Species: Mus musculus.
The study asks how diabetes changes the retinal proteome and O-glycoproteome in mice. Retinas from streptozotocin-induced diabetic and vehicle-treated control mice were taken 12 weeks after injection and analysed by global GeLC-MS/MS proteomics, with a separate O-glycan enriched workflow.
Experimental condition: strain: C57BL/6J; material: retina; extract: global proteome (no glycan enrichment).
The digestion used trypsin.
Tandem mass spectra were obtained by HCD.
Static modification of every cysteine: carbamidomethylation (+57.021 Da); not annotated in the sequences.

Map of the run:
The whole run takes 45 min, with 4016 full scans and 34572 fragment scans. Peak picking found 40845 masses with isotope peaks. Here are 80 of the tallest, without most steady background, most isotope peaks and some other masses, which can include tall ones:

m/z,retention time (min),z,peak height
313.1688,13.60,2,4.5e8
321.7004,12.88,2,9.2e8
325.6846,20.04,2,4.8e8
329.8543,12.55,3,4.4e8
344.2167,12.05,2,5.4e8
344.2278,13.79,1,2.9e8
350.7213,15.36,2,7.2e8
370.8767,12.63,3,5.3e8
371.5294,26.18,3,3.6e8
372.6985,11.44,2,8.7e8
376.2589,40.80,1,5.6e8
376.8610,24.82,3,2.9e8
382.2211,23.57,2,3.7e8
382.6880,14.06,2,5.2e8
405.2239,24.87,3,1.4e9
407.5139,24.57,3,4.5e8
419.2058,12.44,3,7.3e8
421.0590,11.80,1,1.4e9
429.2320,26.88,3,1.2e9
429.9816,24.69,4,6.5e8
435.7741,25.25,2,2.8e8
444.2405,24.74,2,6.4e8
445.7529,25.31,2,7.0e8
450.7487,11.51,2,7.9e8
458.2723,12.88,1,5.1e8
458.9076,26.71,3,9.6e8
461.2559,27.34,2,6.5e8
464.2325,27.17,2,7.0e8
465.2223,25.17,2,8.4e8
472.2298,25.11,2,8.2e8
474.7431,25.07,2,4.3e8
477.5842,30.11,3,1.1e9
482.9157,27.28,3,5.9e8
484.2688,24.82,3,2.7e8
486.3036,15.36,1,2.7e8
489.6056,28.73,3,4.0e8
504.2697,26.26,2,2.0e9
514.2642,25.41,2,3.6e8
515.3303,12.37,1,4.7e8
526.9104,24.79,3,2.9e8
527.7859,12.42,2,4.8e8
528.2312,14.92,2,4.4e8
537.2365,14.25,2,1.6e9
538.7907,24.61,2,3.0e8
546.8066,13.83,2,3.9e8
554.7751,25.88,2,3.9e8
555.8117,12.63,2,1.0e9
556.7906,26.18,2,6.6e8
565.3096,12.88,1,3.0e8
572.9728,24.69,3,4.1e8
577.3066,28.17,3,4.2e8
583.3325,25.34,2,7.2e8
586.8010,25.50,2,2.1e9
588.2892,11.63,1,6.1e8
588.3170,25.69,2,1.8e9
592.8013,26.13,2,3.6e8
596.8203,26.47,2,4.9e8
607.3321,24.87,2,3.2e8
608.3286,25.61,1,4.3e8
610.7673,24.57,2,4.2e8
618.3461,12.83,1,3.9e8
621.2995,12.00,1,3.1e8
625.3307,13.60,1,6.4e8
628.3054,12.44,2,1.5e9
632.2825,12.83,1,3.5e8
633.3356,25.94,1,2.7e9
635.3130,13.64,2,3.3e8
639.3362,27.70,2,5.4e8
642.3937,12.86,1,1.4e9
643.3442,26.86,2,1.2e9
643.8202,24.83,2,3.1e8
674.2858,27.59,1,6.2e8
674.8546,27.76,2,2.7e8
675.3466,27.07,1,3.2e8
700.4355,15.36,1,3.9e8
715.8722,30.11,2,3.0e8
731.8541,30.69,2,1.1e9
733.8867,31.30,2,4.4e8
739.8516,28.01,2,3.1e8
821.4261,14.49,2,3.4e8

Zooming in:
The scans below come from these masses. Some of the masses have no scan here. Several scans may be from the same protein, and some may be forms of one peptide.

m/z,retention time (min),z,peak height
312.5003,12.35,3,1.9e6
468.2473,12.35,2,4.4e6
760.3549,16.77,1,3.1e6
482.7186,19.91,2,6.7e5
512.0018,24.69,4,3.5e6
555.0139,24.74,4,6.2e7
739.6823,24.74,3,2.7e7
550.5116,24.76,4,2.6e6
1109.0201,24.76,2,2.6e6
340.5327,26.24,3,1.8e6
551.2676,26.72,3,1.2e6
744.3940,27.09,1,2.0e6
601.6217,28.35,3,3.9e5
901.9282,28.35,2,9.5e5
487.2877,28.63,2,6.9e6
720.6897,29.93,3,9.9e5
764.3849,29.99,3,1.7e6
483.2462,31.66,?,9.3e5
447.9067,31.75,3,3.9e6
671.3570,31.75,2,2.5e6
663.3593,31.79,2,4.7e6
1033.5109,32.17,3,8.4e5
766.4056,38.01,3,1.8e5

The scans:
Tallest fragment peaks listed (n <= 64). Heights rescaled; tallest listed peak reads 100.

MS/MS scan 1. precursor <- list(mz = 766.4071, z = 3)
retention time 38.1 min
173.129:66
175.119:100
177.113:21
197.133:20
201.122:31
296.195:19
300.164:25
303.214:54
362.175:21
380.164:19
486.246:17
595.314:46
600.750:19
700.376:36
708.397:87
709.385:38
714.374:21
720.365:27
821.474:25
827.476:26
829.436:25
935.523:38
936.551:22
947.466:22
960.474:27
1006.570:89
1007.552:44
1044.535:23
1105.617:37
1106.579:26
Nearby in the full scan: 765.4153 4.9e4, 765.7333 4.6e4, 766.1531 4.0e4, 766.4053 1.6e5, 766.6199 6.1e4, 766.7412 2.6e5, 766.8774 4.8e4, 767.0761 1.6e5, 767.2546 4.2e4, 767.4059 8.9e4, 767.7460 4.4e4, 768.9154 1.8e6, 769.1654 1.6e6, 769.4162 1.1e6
Fragment assignments: 175.12 = y1 | 177.11 = b3^2+ | 303.21 = y2 | 595.31 = y4 | 708.40 = y5 | 714.37 = b6 | 821.47 = y6 | 827.48 = b7 | 935.52 = y7 | 1006.57 = y8 | 1105.62 = y9
Likeliest peptide: [Gln->pyro-Glu]-QIKPYTLM[Oxidation]SMVANLLYEKR (favoured, 70%); else [Gln->pyro-Glu]-QIKPYTLMSM[Oxidation]VANLLYEKR (outside chance, 30%)
Protein: Proteasome subunit beta type-3 (Psmb3, Q9R1P1)

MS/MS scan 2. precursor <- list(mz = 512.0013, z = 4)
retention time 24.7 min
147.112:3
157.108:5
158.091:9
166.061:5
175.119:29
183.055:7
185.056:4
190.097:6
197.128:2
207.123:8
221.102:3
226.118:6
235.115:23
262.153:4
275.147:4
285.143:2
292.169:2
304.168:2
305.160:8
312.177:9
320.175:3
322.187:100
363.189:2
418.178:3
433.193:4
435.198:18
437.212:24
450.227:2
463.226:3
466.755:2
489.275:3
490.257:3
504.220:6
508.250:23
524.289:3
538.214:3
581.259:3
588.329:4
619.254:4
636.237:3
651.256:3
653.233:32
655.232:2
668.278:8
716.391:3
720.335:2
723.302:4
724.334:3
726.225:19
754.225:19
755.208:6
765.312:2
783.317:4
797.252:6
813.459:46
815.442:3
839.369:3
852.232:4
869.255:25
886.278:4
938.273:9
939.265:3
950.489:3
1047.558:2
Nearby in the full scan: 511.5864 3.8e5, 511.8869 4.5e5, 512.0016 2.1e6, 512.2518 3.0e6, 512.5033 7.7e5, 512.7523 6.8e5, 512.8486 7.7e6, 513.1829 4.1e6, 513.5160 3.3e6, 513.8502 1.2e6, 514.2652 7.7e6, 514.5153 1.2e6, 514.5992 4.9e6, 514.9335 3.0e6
Fragment assignments: 157.11 = y1-H2O | 158.09 = y1-NH3 | 175.12 = y1 | 292.17 = b2 | 466.76 = y8-H2O^2+ | 489.28 = y4 | 524.29 = y9^2+ | 588.33 = y11^2+ | 716.39 = y6 | 723.30 = b6 | 813.46 = y7 | 1047.56 = y9
Likeliest peptide: YKDNSDFGAPHPQVQSVR (favoured, 80%)
Protein: Beta-crystallin B2 (Crybb2, P62696), if the peptide is right

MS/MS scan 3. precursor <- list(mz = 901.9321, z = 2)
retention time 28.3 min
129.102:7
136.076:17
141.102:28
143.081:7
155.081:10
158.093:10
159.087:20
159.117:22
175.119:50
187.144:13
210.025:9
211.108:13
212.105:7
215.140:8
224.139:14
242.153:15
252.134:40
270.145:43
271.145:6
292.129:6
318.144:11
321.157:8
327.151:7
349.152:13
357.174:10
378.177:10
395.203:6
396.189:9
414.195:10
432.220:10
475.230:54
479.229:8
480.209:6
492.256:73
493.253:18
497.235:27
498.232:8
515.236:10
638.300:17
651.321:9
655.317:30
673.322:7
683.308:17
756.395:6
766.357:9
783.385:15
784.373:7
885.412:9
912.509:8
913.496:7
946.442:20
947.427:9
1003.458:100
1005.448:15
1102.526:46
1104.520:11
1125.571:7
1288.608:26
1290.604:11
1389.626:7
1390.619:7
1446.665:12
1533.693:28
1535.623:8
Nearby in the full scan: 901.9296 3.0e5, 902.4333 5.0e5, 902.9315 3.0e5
Fragment assignments: 136.08 = imm(Y) | 155.08 = internal PG | 158.09 = y1-NH3 | 175.12 = y1 | 242.15 = a2 | 252.13 = b2-H2O | 270.15 = b2 | 292.13 = internal YQ | 318.14 = internal YPG | 321.16 = y2-NH3 | 357.17 = b3 | 378.18 = y3-NH3 | 395.20 = y3 | 396.19 = b4-H2O | 414.20 = b4 | 475.23 = y4-NH3 | 492.26 = y4 | 497.24 = b5-H2O | 515.24 = b5 | 638.30 = y5-NH3 | 655.32 = y5 | 683.31 = b6-H2O | 766.36 = y6-NH3 | 783.39 = y6 | 946.44 = y7 | 1003.46 = y8 | 1102.53 = y9 | 1288.61 = y10 | 1390.62 = b12-H2O | 1446.67 = y12 | 1533.69 = y13
Likeliest peptide: [Acetyl]-VQSGTWVGYQYPGYR (probable, 90%)
Protein: Beta-crystallin B2 (Crybb2, P62696)

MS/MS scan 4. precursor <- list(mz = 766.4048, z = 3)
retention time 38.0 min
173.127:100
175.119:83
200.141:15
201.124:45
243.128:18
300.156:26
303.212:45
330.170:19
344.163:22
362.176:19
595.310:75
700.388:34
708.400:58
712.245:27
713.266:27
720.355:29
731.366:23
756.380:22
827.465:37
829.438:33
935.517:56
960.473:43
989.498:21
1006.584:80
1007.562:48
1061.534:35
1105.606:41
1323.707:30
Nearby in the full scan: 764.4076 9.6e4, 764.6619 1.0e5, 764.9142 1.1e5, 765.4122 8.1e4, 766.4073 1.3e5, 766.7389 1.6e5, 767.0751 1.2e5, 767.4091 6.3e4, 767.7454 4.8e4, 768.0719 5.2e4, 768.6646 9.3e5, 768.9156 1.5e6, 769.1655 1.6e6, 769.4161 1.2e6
Fragment assignments: 175.12 = y1 | 303.21 = y2 | 344.16 = internal TLM[Oxidation]-H2O | 362.18 = internal TLM[Oxidation] | 595.31 = y4 | 708.40 = y5 | 827.47 = b7 | 935.52 = y7 | 989.50 = b17-NH3^2+ | 1006.58 = y8 | 1061.53 = b9 | 1323.71 = y11
Likeliest peptide: [Gln->pyro-Glu]-QIKPYTLM[Oxidation]SMVANLLYEKR (probable, 95%)
Protein: Proteasome subunit beta type-3 (Psmb3, Q9R1P1)

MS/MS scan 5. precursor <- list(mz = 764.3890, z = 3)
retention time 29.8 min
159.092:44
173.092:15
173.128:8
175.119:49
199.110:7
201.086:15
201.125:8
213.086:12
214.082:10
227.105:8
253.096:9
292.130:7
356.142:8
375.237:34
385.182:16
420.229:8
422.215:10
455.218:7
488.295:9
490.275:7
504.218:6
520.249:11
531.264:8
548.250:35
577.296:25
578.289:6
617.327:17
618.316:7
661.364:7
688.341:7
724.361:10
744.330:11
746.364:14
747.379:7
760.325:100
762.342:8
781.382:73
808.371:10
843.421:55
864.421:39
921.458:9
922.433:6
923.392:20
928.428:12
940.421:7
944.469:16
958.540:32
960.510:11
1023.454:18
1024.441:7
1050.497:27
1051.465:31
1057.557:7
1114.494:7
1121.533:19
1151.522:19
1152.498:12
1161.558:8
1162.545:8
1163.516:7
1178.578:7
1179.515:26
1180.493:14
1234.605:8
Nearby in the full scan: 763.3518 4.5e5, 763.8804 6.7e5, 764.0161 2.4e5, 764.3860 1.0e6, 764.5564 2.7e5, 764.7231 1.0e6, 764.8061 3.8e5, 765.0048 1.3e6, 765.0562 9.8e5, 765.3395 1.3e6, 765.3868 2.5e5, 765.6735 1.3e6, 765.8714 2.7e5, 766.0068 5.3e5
Fragment assignments: 173.09 = a2 | 175.12 = y1 | 201.09 = b2 | 422.22 = y7^2+ | 617.33 = y5 | 746.36 = y6 | 843.42 = y7 | 944.47 = y8 | 1057.56 = y9 | 1121.53 = b10 | 1234.61 = b11
Likeliest peptide: AELDLEHQGQLLTPEEVVDR (probable, 90%)
Protein: Guanylyl cyclase-activating protein 2 (Guca1b, Q8VBV8)

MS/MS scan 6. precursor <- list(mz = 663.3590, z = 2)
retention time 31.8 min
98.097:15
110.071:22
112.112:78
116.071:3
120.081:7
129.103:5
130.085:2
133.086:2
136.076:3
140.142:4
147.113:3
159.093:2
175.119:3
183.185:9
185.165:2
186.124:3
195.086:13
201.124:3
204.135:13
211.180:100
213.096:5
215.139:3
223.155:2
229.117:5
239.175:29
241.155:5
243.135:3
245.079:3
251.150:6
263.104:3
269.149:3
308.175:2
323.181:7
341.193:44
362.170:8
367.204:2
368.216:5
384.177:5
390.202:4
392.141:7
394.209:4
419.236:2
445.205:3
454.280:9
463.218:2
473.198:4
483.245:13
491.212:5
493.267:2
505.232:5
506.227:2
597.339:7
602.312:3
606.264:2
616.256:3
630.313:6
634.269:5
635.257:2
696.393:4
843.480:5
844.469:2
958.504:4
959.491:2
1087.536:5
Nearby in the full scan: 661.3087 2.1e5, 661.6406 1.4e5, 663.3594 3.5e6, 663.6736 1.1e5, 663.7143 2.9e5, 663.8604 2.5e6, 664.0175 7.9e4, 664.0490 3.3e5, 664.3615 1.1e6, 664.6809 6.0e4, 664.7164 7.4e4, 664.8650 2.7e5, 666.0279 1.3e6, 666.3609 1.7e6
Fragment assignments: 98.10 = a1 | 129.10 = y1-H2O | 130.09 = y1-NH3 | 147.11 = y1 | 159.09 = imm(W) | 186.12 = y2-H2O | 204.14 = y2 | 211.18 = a2 | 239.18 = b2 | 368.22 = b3 | 483.25 = b4 | 843.48 = y8 | 958.50 = y9 | 1087.54 = y10
Likeliest peptide: [Delta:H(2)C(2)]-VLEDSVLGPWGK (uncertain, 40%)
Protein: Predicted gene, 49661 (Gm49661, A0A1L1STL9), if the peptide is right

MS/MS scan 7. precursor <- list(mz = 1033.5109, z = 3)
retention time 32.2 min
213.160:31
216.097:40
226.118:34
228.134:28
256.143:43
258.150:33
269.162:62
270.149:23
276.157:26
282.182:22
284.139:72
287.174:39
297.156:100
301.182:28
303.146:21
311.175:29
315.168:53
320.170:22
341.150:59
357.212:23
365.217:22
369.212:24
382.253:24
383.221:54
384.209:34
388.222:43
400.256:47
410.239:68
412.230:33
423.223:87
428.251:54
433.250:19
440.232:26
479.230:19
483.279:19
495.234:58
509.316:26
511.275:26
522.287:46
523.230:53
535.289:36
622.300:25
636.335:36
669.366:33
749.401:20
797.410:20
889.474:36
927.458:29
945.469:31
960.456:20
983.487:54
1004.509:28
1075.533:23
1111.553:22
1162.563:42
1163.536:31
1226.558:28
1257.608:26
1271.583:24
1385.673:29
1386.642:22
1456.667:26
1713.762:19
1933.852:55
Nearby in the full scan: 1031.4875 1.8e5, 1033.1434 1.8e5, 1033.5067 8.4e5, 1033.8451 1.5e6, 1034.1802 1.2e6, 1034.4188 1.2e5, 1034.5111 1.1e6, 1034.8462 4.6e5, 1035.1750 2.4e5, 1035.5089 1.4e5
Fragment assignments: 216.10 = b3 | 226.12 = internal AGP | 276.16 = y2 | 297.16 = b4-H2O | 315.17 = b4 | 357.21 = internal GSVL | 400.26 = a5 | 410.24 = b5-H2O | 423.22 = y3 | 428.25 = b5 | 440.23 = internal GPWV | 509.32 = b6-H2O | 522.29 = y4 | 669.37 = y5 | 797.41 = y6 | 983.49 = y8 | 1271.58 = y10 | 1385.67 = y11 | 1456.67 = y12 | 1713.76 = y14 | 1933.85 = y16
Likeliest peptide: AGSVLVQAGPWVGYEQANCKGEQFVFEK (secure, 99%)
Protein: Beta-crystallin B2 (Crybb2, P62696)

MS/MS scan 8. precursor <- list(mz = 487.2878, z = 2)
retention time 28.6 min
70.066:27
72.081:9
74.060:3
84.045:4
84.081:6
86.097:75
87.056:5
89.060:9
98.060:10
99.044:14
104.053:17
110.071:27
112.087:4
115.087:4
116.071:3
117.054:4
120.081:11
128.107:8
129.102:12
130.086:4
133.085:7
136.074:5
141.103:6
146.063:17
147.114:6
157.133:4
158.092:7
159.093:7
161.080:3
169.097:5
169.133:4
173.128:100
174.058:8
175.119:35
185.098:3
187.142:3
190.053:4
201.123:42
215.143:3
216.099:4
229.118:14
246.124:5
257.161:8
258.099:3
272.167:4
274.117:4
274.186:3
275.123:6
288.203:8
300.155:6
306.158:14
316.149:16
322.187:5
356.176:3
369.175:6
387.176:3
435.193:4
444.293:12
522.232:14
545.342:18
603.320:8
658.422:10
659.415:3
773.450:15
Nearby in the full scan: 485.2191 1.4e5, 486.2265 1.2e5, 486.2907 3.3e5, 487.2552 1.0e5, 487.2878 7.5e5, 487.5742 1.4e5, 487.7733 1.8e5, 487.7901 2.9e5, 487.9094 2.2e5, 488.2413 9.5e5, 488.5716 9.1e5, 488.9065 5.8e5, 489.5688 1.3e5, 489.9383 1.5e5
Fragment assignments: 72.08 = imm(V) | 74.06 = imm(T) | 86.10 = imm(L/I) | 112.09 = imm(R-NH3) | 158.09 = y1-NH3 | 173.13 = a2 | 175.12 = y1 | 201.12 = b2 | 229.12 = internal LD | 257.16 = y2-NH3 | 274.19 = y2 | 316.15 = b3 | 444.29 = y4 | 545.34 = y5 | 658.42 = y6 | 773.45 = y7
Likeliest peptide: SLDLTGIVR (secure, 99%)
Protein: Guanylyl cyclase-activating protein 1 (Guca1a, P43081)

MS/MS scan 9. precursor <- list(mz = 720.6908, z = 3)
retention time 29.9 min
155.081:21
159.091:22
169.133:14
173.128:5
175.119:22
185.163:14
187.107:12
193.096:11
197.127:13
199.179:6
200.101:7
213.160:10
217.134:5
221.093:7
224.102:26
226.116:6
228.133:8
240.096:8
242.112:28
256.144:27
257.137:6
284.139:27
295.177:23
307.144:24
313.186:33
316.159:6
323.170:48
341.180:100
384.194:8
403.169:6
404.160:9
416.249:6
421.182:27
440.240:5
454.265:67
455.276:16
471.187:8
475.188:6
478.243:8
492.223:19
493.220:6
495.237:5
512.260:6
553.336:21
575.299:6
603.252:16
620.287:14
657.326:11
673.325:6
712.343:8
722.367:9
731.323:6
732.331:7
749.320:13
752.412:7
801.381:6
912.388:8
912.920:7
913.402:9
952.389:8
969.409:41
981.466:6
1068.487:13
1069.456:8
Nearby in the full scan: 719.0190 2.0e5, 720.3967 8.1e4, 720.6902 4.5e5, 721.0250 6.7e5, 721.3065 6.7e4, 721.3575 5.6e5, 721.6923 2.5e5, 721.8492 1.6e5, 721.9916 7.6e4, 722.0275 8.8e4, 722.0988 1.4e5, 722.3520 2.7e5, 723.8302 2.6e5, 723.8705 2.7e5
Fragment assignments: 155.08 = b2 | 159.09 = imm(W) | 185.16 = internal VL-CO | 187.11 = internal SV | 193.10 = internal GY-CO | 200.10 = internal QA | 213.16 = internal VL | 221.09 = internal GY | 224.10 = b3-H2O | 228.13 = internal VQ | 242.11 = b3 | 256.14 = internal PW-CO | 284.14 = internal PW | 307.14 = y2 | 313.19 = a4 | 323.17 = b4-H2O | 341.18 = b4 | 404.16 = y3-NH3 | 421.18 = y3 | 454.27 = b5 | 475.19 = y4-NH3 | 492.22 = y4 | 553.34 = b6 | 603.25 = y5-NH3 | 620.29 = y5 | 731.32 = y6-H2O | 732.33 = internal PWVGYE | 749.32 = y6 | 912.39 = y7 | 952.39 = y8-NH3 | 969.41 = y8 | 1068.49 = y9
Likeliest peptide: [Delta:H(2)C(2)]-AGSVLVQAGPWVGYEQANCK (probable, 90%)
Protein: Beta-crystallin B2 (Crybb2, P62696)

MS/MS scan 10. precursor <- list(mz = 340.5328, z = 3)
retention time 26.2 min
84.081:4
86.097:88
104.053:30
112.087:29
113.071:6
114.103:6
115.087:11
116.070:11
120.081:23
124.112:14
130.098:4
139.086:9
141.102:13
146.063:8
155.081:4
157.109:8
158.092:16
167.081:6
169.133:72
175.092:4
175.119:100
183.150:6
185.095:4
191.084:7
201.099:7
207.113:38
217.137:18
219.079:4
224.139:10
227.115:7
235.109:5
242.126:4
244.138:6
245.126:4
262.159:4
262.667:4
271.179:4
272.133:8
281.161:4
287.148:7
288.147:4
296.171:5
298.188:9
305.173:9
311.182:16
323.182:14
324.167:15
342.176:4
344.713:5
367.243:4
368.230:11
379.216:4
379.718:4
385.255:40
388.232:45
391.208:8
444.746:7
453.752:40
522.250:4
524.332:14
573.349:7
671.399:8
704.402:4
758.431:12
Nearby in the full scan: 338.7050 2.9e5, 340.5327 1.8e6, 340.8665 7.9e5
Fragment assignments: 86.10 = imm(L/I) | 104.05 = imm(M) | 112.09 = imm(R-NH3) | 120.08 = imm(F) | 157.11 = y1-H2O | 158.09 = y1-NH3 | 175.12 = y1 | 191.08 = internal MS-CO | 207.11 = internal SF-CO | 217.14 = a2 | 219.08 = internal MS | 235.11 = internal SF | 262.67 = y4-NH3^2+ | 271.18 = y4^2+ | 344.71 = y5^2+ | 367.24 = y3-H2O | 368.23 = y3-NH3 | 379.72 = y6-NH3^2+ | 385.26 = y3 | 388.23 = y6^2+ | 391.21 = internal SFR | 444.75 = y7-H2O^2+ | 453.75 = y7^2+ | 522.25 = internal MSFR | 524.33 = y4-NH3 | 671.40 = y5-NH3 | 758.43 = y6-NH3
Likeliest peptide: LMSFRPIR (secure, 99%)
Protein: Beta-crystallin B1 (Crybb1, Q9WVJ5)

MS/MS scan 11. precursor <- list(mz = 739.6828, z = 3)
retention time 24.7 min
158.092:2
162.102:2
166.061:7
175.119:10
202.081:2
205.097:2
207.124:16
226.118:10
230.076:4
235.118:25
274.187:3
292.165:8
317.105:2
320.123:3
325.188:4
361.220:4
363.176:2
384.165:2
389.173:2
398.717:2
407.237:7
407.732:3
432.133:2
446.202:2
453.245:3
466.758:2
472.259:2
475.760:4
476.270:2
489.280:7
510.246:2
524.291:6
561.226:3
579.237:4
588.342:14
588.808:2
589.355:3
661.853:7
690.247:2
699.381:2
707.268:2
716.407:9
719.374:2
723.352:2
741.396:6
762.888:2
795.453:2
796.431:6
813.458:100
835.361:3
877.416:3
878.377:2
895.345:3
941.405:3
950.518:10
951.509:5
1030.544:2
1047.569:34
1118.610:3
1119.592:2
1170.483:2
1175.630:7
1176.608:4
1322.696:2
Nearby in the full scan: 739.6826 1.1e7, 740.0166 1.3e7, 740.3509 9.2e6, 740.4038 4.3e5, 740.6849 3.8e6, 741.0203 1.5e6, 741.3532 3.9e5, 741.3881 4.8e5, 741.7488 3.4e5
Fragment assignments: 158.09 = y1-NH3 | 175.12 = y1 | 202.08 = internal NS | 205.10 = internal FG | 207.12 = internal PH-CO | 226.12 = internal PQ | 230.08 = internal DN | 235.12 = internal PH | 274.19 = y2 | 292.17 = internal YK | 320.12 = internal DFG | 325.19 = internal PQV | 361.22 = y3 | 363.18 = internal HPQ | 398.72 = y7-NH3^2+ | 407.24 = y7^2+ | 446.20 = b4-H2O | 453.25 = internal PQVQ | 466.76 = y8-H2O^2+ | 472.26 = y4-NH3 | 475.76 = y8^2+ | 489.28 = y4 | 524.29 = y9^2+ | 561.23 = b5-H2O | 579.24 = b5 | 588.34 = y5 | 661.85 = y12^2+ | 699.38 = y6-NH3 | 716.41 = y6 | 719.37 = y13^2+ | 762.89 = y14^2+ | 795.45 = y7-H2O | 796.43 = y7-NH3 | 813.46 = y7 | 877.42 = y16^2+ | 895.35 = b8 | 950.52 = y8 | 1030.54 = y9-NH3 | 1047.57 = y9 | 1118.61 = y10 | 1170.48 = b11 | 1175.63 = y11 | 1322.70 = y12
Likeliest peptide: GDYKDNSDFGAPHPQVQSVR (secure, 99%)
Protein: Beta-crystallin B2 (Crybb2, P62696)

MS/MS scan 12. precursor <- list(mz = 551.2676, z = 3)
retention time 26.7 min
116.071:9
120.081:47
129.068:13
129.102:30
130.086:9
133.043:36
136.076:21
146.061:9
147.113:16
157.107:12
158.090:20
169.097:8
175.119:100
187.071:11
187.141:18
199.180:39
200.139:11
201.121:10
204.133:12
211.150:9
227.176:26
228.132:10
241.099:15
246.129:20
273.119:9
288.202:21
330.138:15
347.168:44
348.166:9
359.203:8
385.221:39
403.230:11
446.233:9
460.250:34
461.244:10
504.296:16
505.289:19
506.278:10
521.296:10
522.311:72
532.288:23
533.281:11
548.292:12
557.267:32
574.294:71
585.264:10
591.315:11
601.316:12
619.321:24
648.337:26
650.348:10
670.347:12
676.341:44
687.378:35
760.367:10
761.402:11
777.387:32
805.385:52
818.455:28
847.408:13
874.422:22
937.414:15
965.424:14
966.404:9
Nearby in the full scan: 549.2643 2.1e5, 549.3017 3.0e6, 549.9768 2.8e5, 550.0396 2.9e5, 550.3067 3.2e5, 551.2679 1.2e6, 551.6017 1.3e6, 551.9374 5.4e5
Fragment assignments: 120.08 = b2-NH3^2+ | 133.04 = imm(C(cam)) | 157.11 = y1-H2O | 158.09 = y1-NH3 | 175.12 = y1 | 187.07 = internal GE | 200.14 = internal LN-CO | 228.13 = internal LN | 273.12 = y2-NH3 | 330.14 = y3-NH3 | 347.17 = y3 | 385.22 = b3 | 460.25 = y4 | 504.30 = a4 | 532.29 = b4 | 557.27 = y5-NH3 | 574.29 = y5 | 619.32 = b5 | 670.35 = y6-NH3 | 676.34 = b6 | 687.38 = y6 | 777.39 = a7 | 805.39 = b7 | 847.41 = y7 | 937.41 = a8 | 965.42 = b8
Likeliest peptide: RVEFSGECLNLGDR (secure, 99%)
Protein: Beta-crystallin B1 (Crybb1, Q9WVJ5)

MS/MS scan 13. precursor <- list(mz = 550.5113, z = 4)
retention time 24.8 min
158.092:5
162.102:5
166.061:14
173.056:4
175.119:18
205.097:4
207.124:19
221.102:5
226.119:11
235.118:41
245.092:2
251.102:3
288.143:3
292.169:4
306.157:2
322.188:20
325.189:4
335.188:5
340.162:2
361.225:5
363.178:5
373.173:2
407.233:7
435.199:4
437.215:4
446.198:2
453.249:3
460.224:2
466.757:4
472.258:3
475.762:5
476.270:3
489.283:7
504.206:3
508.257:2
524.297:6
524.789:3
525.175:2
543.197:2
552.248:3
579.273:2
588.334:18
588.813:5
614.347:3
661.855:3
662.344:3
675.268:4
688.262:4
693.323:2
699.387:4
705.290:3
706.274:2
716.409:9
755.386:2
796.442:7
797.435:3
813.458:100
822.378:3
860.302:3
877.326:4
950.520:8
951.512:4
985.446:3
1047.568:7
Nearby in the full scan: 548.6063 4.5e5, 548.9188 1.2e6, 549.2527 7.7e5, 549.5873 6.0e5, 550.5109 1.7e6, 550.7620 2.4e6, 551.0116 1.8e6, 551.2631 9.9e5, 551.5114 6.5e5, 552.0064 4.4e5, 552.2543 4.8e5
Against scan 11, this peptide measures about 18.01 Da lighter. Recurring here: that scan's y6, y7, y7^2+, y8, y8^2+, y9, y9^2+ and y12^2+. Shifted by that mass: scan 11's b8 to 877.33.
Fragment assignments: 158.09 = y1-NH3 | 173.06 = b2 | 175.12 = y1 | 205.10 = internal FG | 207.12 = internal PH-CO | 226.12 = internal KD[Dehydrated] | 235.12 = internal PH | 306.16 = internal APH | 325.19 = internal PQV | 340.16 = internal KD[Dehydrated]N | 361.23 = y3 | 363.18 = internal HPQ | 407.23 = y7^2+ | 446.20 = b4-H2O | 453.25 = internal PQVQ | 466.76 = y8-H2O^2+ | 472.26 = y4-NH3 | 475.76 = y8^2+ | 489.28 = y4 | 504.21 = internal DYKD[Dehydrated] | 524.30 = y9^2+ | 579.27 = y16^3+ | 661.86 = y12^2+ | 675.27 = b6 | 699.39 = y6-NH3 | 716.41 = y6 | 796.44 = y7-NH3 | 813.46 = y7 | 860.30 = b8-NH3 | 877.33 = b8 | 950.52 = y8 | 1047.57 = y9
Likeliest peptide: GDYKD[Dehydrated]NSDFGAPHPQVQSVR (uncertain, 50%); else GD[Dehydrated]YKDNSDFGAPHPQVQSVR (outside chance, 15%); else GDYKDNSD[Dehydrated]FGAPHPQVQSVR (outside chance, 10%)
Protein: Beta-crystallin B2 (Crybb2, P62696), if the peptide is right

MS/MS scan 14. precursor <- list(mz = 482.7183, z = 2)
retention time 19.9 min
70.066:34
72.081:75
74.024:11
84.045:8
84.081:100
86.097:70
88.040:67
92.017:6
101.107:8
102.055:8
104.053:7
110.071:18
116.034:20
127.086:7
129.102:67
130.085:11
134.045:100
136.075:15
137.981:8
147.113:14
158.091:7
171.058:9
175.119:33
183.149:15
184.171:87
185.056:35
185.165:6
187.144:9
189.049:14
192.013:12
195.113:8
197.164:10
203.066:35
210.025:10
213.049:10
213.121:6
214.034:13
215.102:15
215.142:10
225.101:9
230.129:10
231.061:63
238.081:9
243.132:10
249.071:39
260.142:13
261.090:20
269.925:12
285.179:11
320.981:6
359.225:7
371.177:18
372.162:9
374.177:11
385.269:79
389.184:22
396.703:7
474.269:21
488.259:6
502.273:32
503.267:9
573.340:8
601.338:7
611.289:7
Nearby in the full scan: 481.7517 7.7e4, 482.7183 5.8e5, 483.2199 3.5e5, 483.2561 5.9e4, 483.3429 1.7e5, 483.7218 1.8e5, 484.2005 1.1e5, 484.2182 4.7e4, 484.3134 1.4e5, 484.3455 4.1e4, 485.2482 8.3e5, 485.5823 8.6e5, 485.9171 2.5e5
Fragment assignments: 72.08 = imm(V) | 84.05 = imm(E-H2O) | 84.08 = imm(K-NH3) | 86.10 = imm(L/I) | 88.04 = imm(D) | 101.11 = a1 | 102.06 = imm(E) | 104.05 = imm(M) | 116.03 = y1-H2O | 134.05 = y1 | 231.06 = y2-H2O | 249.07 = y2 | 260.14 = b2 | 371.18 = b3-H2O | 372.16 = b3-NH3 | 374.18 = internal MEI | 389.18 = b3 | 502.27 = b4 | 573.34 = a5 | 601.34 = b5
Likeliest peptide: KMEIVDDD (secure, 99%)
Protein: Beta-crystallin B2 (Crybb2, P62696) (or a close relative)

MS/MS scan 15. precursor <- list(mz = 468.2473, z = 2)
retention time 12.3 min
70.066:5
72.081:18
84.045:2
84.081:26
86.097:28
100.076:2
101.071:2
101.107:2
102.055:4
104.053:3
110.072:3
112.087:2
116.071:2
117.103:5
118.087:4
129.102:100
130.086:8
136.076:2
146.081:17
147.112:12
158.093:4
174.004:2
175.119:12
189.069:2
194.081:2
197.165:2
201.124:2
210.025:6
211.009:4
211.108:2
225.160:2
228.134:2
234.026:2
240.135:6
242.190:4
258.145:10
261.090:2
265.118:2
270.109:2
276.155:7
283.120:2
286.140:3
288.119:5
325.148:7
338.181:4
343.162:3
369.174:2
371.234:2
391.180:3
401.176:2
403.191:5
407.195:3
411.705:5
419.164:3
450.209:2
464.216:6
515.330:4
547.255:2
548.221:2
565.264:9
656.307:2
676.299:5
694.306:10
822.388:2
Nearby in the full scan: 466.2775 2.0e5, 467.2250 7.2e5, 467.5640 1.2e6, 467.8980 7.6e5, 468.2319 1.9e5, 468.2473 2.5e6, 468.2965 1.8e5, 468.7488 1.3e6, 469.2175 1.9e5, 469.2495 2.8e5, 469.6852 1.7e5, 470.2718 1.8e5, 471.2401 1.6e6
Fragment assignments: 84.05 = imm(E-H2O) | 84.08 = imm(K-NH3) | 86.10 = imm(L/I) | 101.11 = imm(K) | 102.06 = imm(E) | 104.05 = imm(M) | 129.10 = y1-H2O | 130.09 = y1-NH3 | 147.11 = y1 | 225.16 = b2-NH3 | 258.15 = y2-H2O | 270.11 = internal ETG-H2O | 276.16 = y2 | 288.12 = internal ETG | 403.19 = y7-NH3^2+ | 407.20 = y3 | 411.71 = y7^2+ | 464.22 = y4 | 547.26 = y5-H2O | 565.26 = y5 | 676.30 = y6-H2O | 694.31 = y6
Likeliest peptide: LKETGMEK (secure, 99%)
Protein: Beta-crystallin B2 (Crybb2, P62696)

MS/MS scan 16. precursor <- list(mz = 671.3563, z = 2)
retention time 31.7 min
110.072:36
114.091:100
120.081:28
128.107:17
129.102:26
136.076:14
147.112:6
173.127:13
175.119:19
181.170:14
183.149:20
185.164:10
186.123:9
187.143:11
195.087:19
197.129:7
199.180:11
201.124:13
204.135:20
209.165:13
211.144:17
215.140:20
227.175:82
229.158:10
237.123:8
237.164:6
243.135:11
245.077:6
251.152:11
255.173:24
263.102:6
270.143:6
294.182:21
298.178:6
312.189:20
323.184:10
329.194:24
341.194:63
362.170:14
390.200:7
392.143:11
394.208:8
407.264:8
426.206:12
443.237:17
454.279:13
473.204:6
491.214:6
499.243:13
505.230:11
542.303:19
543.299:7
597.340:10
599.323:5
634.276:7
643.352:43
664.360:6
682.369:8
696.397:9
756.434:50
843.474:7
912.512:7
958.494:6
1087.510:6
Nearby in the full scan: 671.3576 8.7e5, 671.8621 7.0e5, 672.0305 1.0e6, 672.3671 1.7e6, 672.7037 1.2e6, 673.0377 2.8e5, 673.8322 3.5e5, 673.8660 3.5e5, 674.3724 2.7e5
Fragment assignments: 114.09 = a1 | 129.10 = y1-H2O | 147.11 = y1 | 186.12 = y2-H2O | 204.14 = y2 | 227.18 = a2 | 237.16 = b2-H2O | 255.17 = b2 | 329.19 = y6^2+ | 499.24 = b4 | 756.43 = y7 | 843.47 = y8 | 958.49 = y9
Likeliest peptide: [Acetyl]-VLEDSVLGPWGK (probable, 90%)
Protein: Predicted gene, 49661 (Gm49661, A0A1L1STL9)

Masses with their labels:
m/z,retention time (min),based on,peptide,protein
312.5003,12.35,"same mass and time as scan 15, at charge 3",LKETGMEK,Crybb2
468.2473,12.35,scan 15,LKETGMEK,Crybb2
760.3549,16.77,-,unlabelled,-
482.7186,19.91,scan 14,KMEIVDDD,Crybb2 (or a close relative)
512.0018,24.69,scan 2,YKDNSDFGAPHPQVQSVR (uncertain),"Crybb2, if the peptide is right"
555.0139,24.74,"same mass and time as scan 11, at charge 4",GDYKDNSDFGAPHPQVQSVR,Crybb2
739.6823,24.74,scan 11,GDYKDNSDFGAPHPQVQSVR,Crybb2
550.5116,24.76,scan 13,GDYKD[Dehydrated]NSDFGAPHPQVQSVR (uncertain),"Crybb2, if the peptide is right"
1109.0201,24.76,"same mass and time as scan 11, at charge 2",GDYKDNSDFGAPHPQVQSVR,Crybb2
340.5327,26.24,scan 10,LMSFRPIR,Crybb1
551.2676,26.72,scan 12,RVEFSGECLNLGDR,Crybb1
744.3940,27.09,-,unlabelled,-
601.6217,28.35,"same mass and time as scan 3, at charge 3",[Acetyl]-VQSGTWVGYQYPGYR,Crybb2
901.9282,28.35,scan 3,[Acetyl]-VQSGTWVGYQYPGYR,Crybb2
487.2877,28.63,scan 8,SLDLTGIVR,Guca1a
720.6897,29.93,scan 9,[Delta:H(2)C(2)]-AGSVLVQAGPWVGYEQANCK,Crybb2
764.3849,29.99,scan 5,AELDLEHQGQLLTPEEVVDR,Guca1b
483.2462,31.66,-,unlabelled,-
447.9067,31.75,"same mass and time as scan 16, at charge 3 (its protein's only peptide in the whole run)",[Acetyl]-VLEDSVLGPWGK,"Predicted gene, 49661 (A0A1L1STL9) (rests on one peptide)"
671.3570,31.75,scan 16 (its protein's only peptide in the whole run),[Acetyl]-VLEDSVLGPWGK,"Predicted gene, 49661 (A0A1L1STL9) (rests on one peptide)"
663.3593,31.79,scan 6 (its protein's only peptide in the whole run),[Delta:H(2)C(2)]-VLEDSVLGPWGK (only a guess),"Predicted gene, 49661 (A0A1L1STL9), if the peptide is right (rests on one peptide)"
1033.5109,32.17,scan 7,AGSVLVQAGPWVGYEQANCKGEQFVFEK,Crybb2
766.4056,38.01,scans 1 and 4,[Gln->pyro-Glu]-QIKPYTLM[Oxidation]SMVANLLYEKR,Psmb3

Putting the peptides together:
- Scans 3, 7, 9, 11, 14 and 15: 6 peptides of Beta-crystallin B2 (Crybb2, P62696). These scans cover residues 41-76, 121-128, 146-160 and 169-188 of its 205 residues. 1 of the peptides could also come from a close relative. Scans 2 and 13 may belong here too.
- Scans 10 and 12: 2 peptides of Beta-crystallin B1 (Crybb1, Q9WVJ5). These scans cover residues 71-84 and 134-141 of its 250 residues.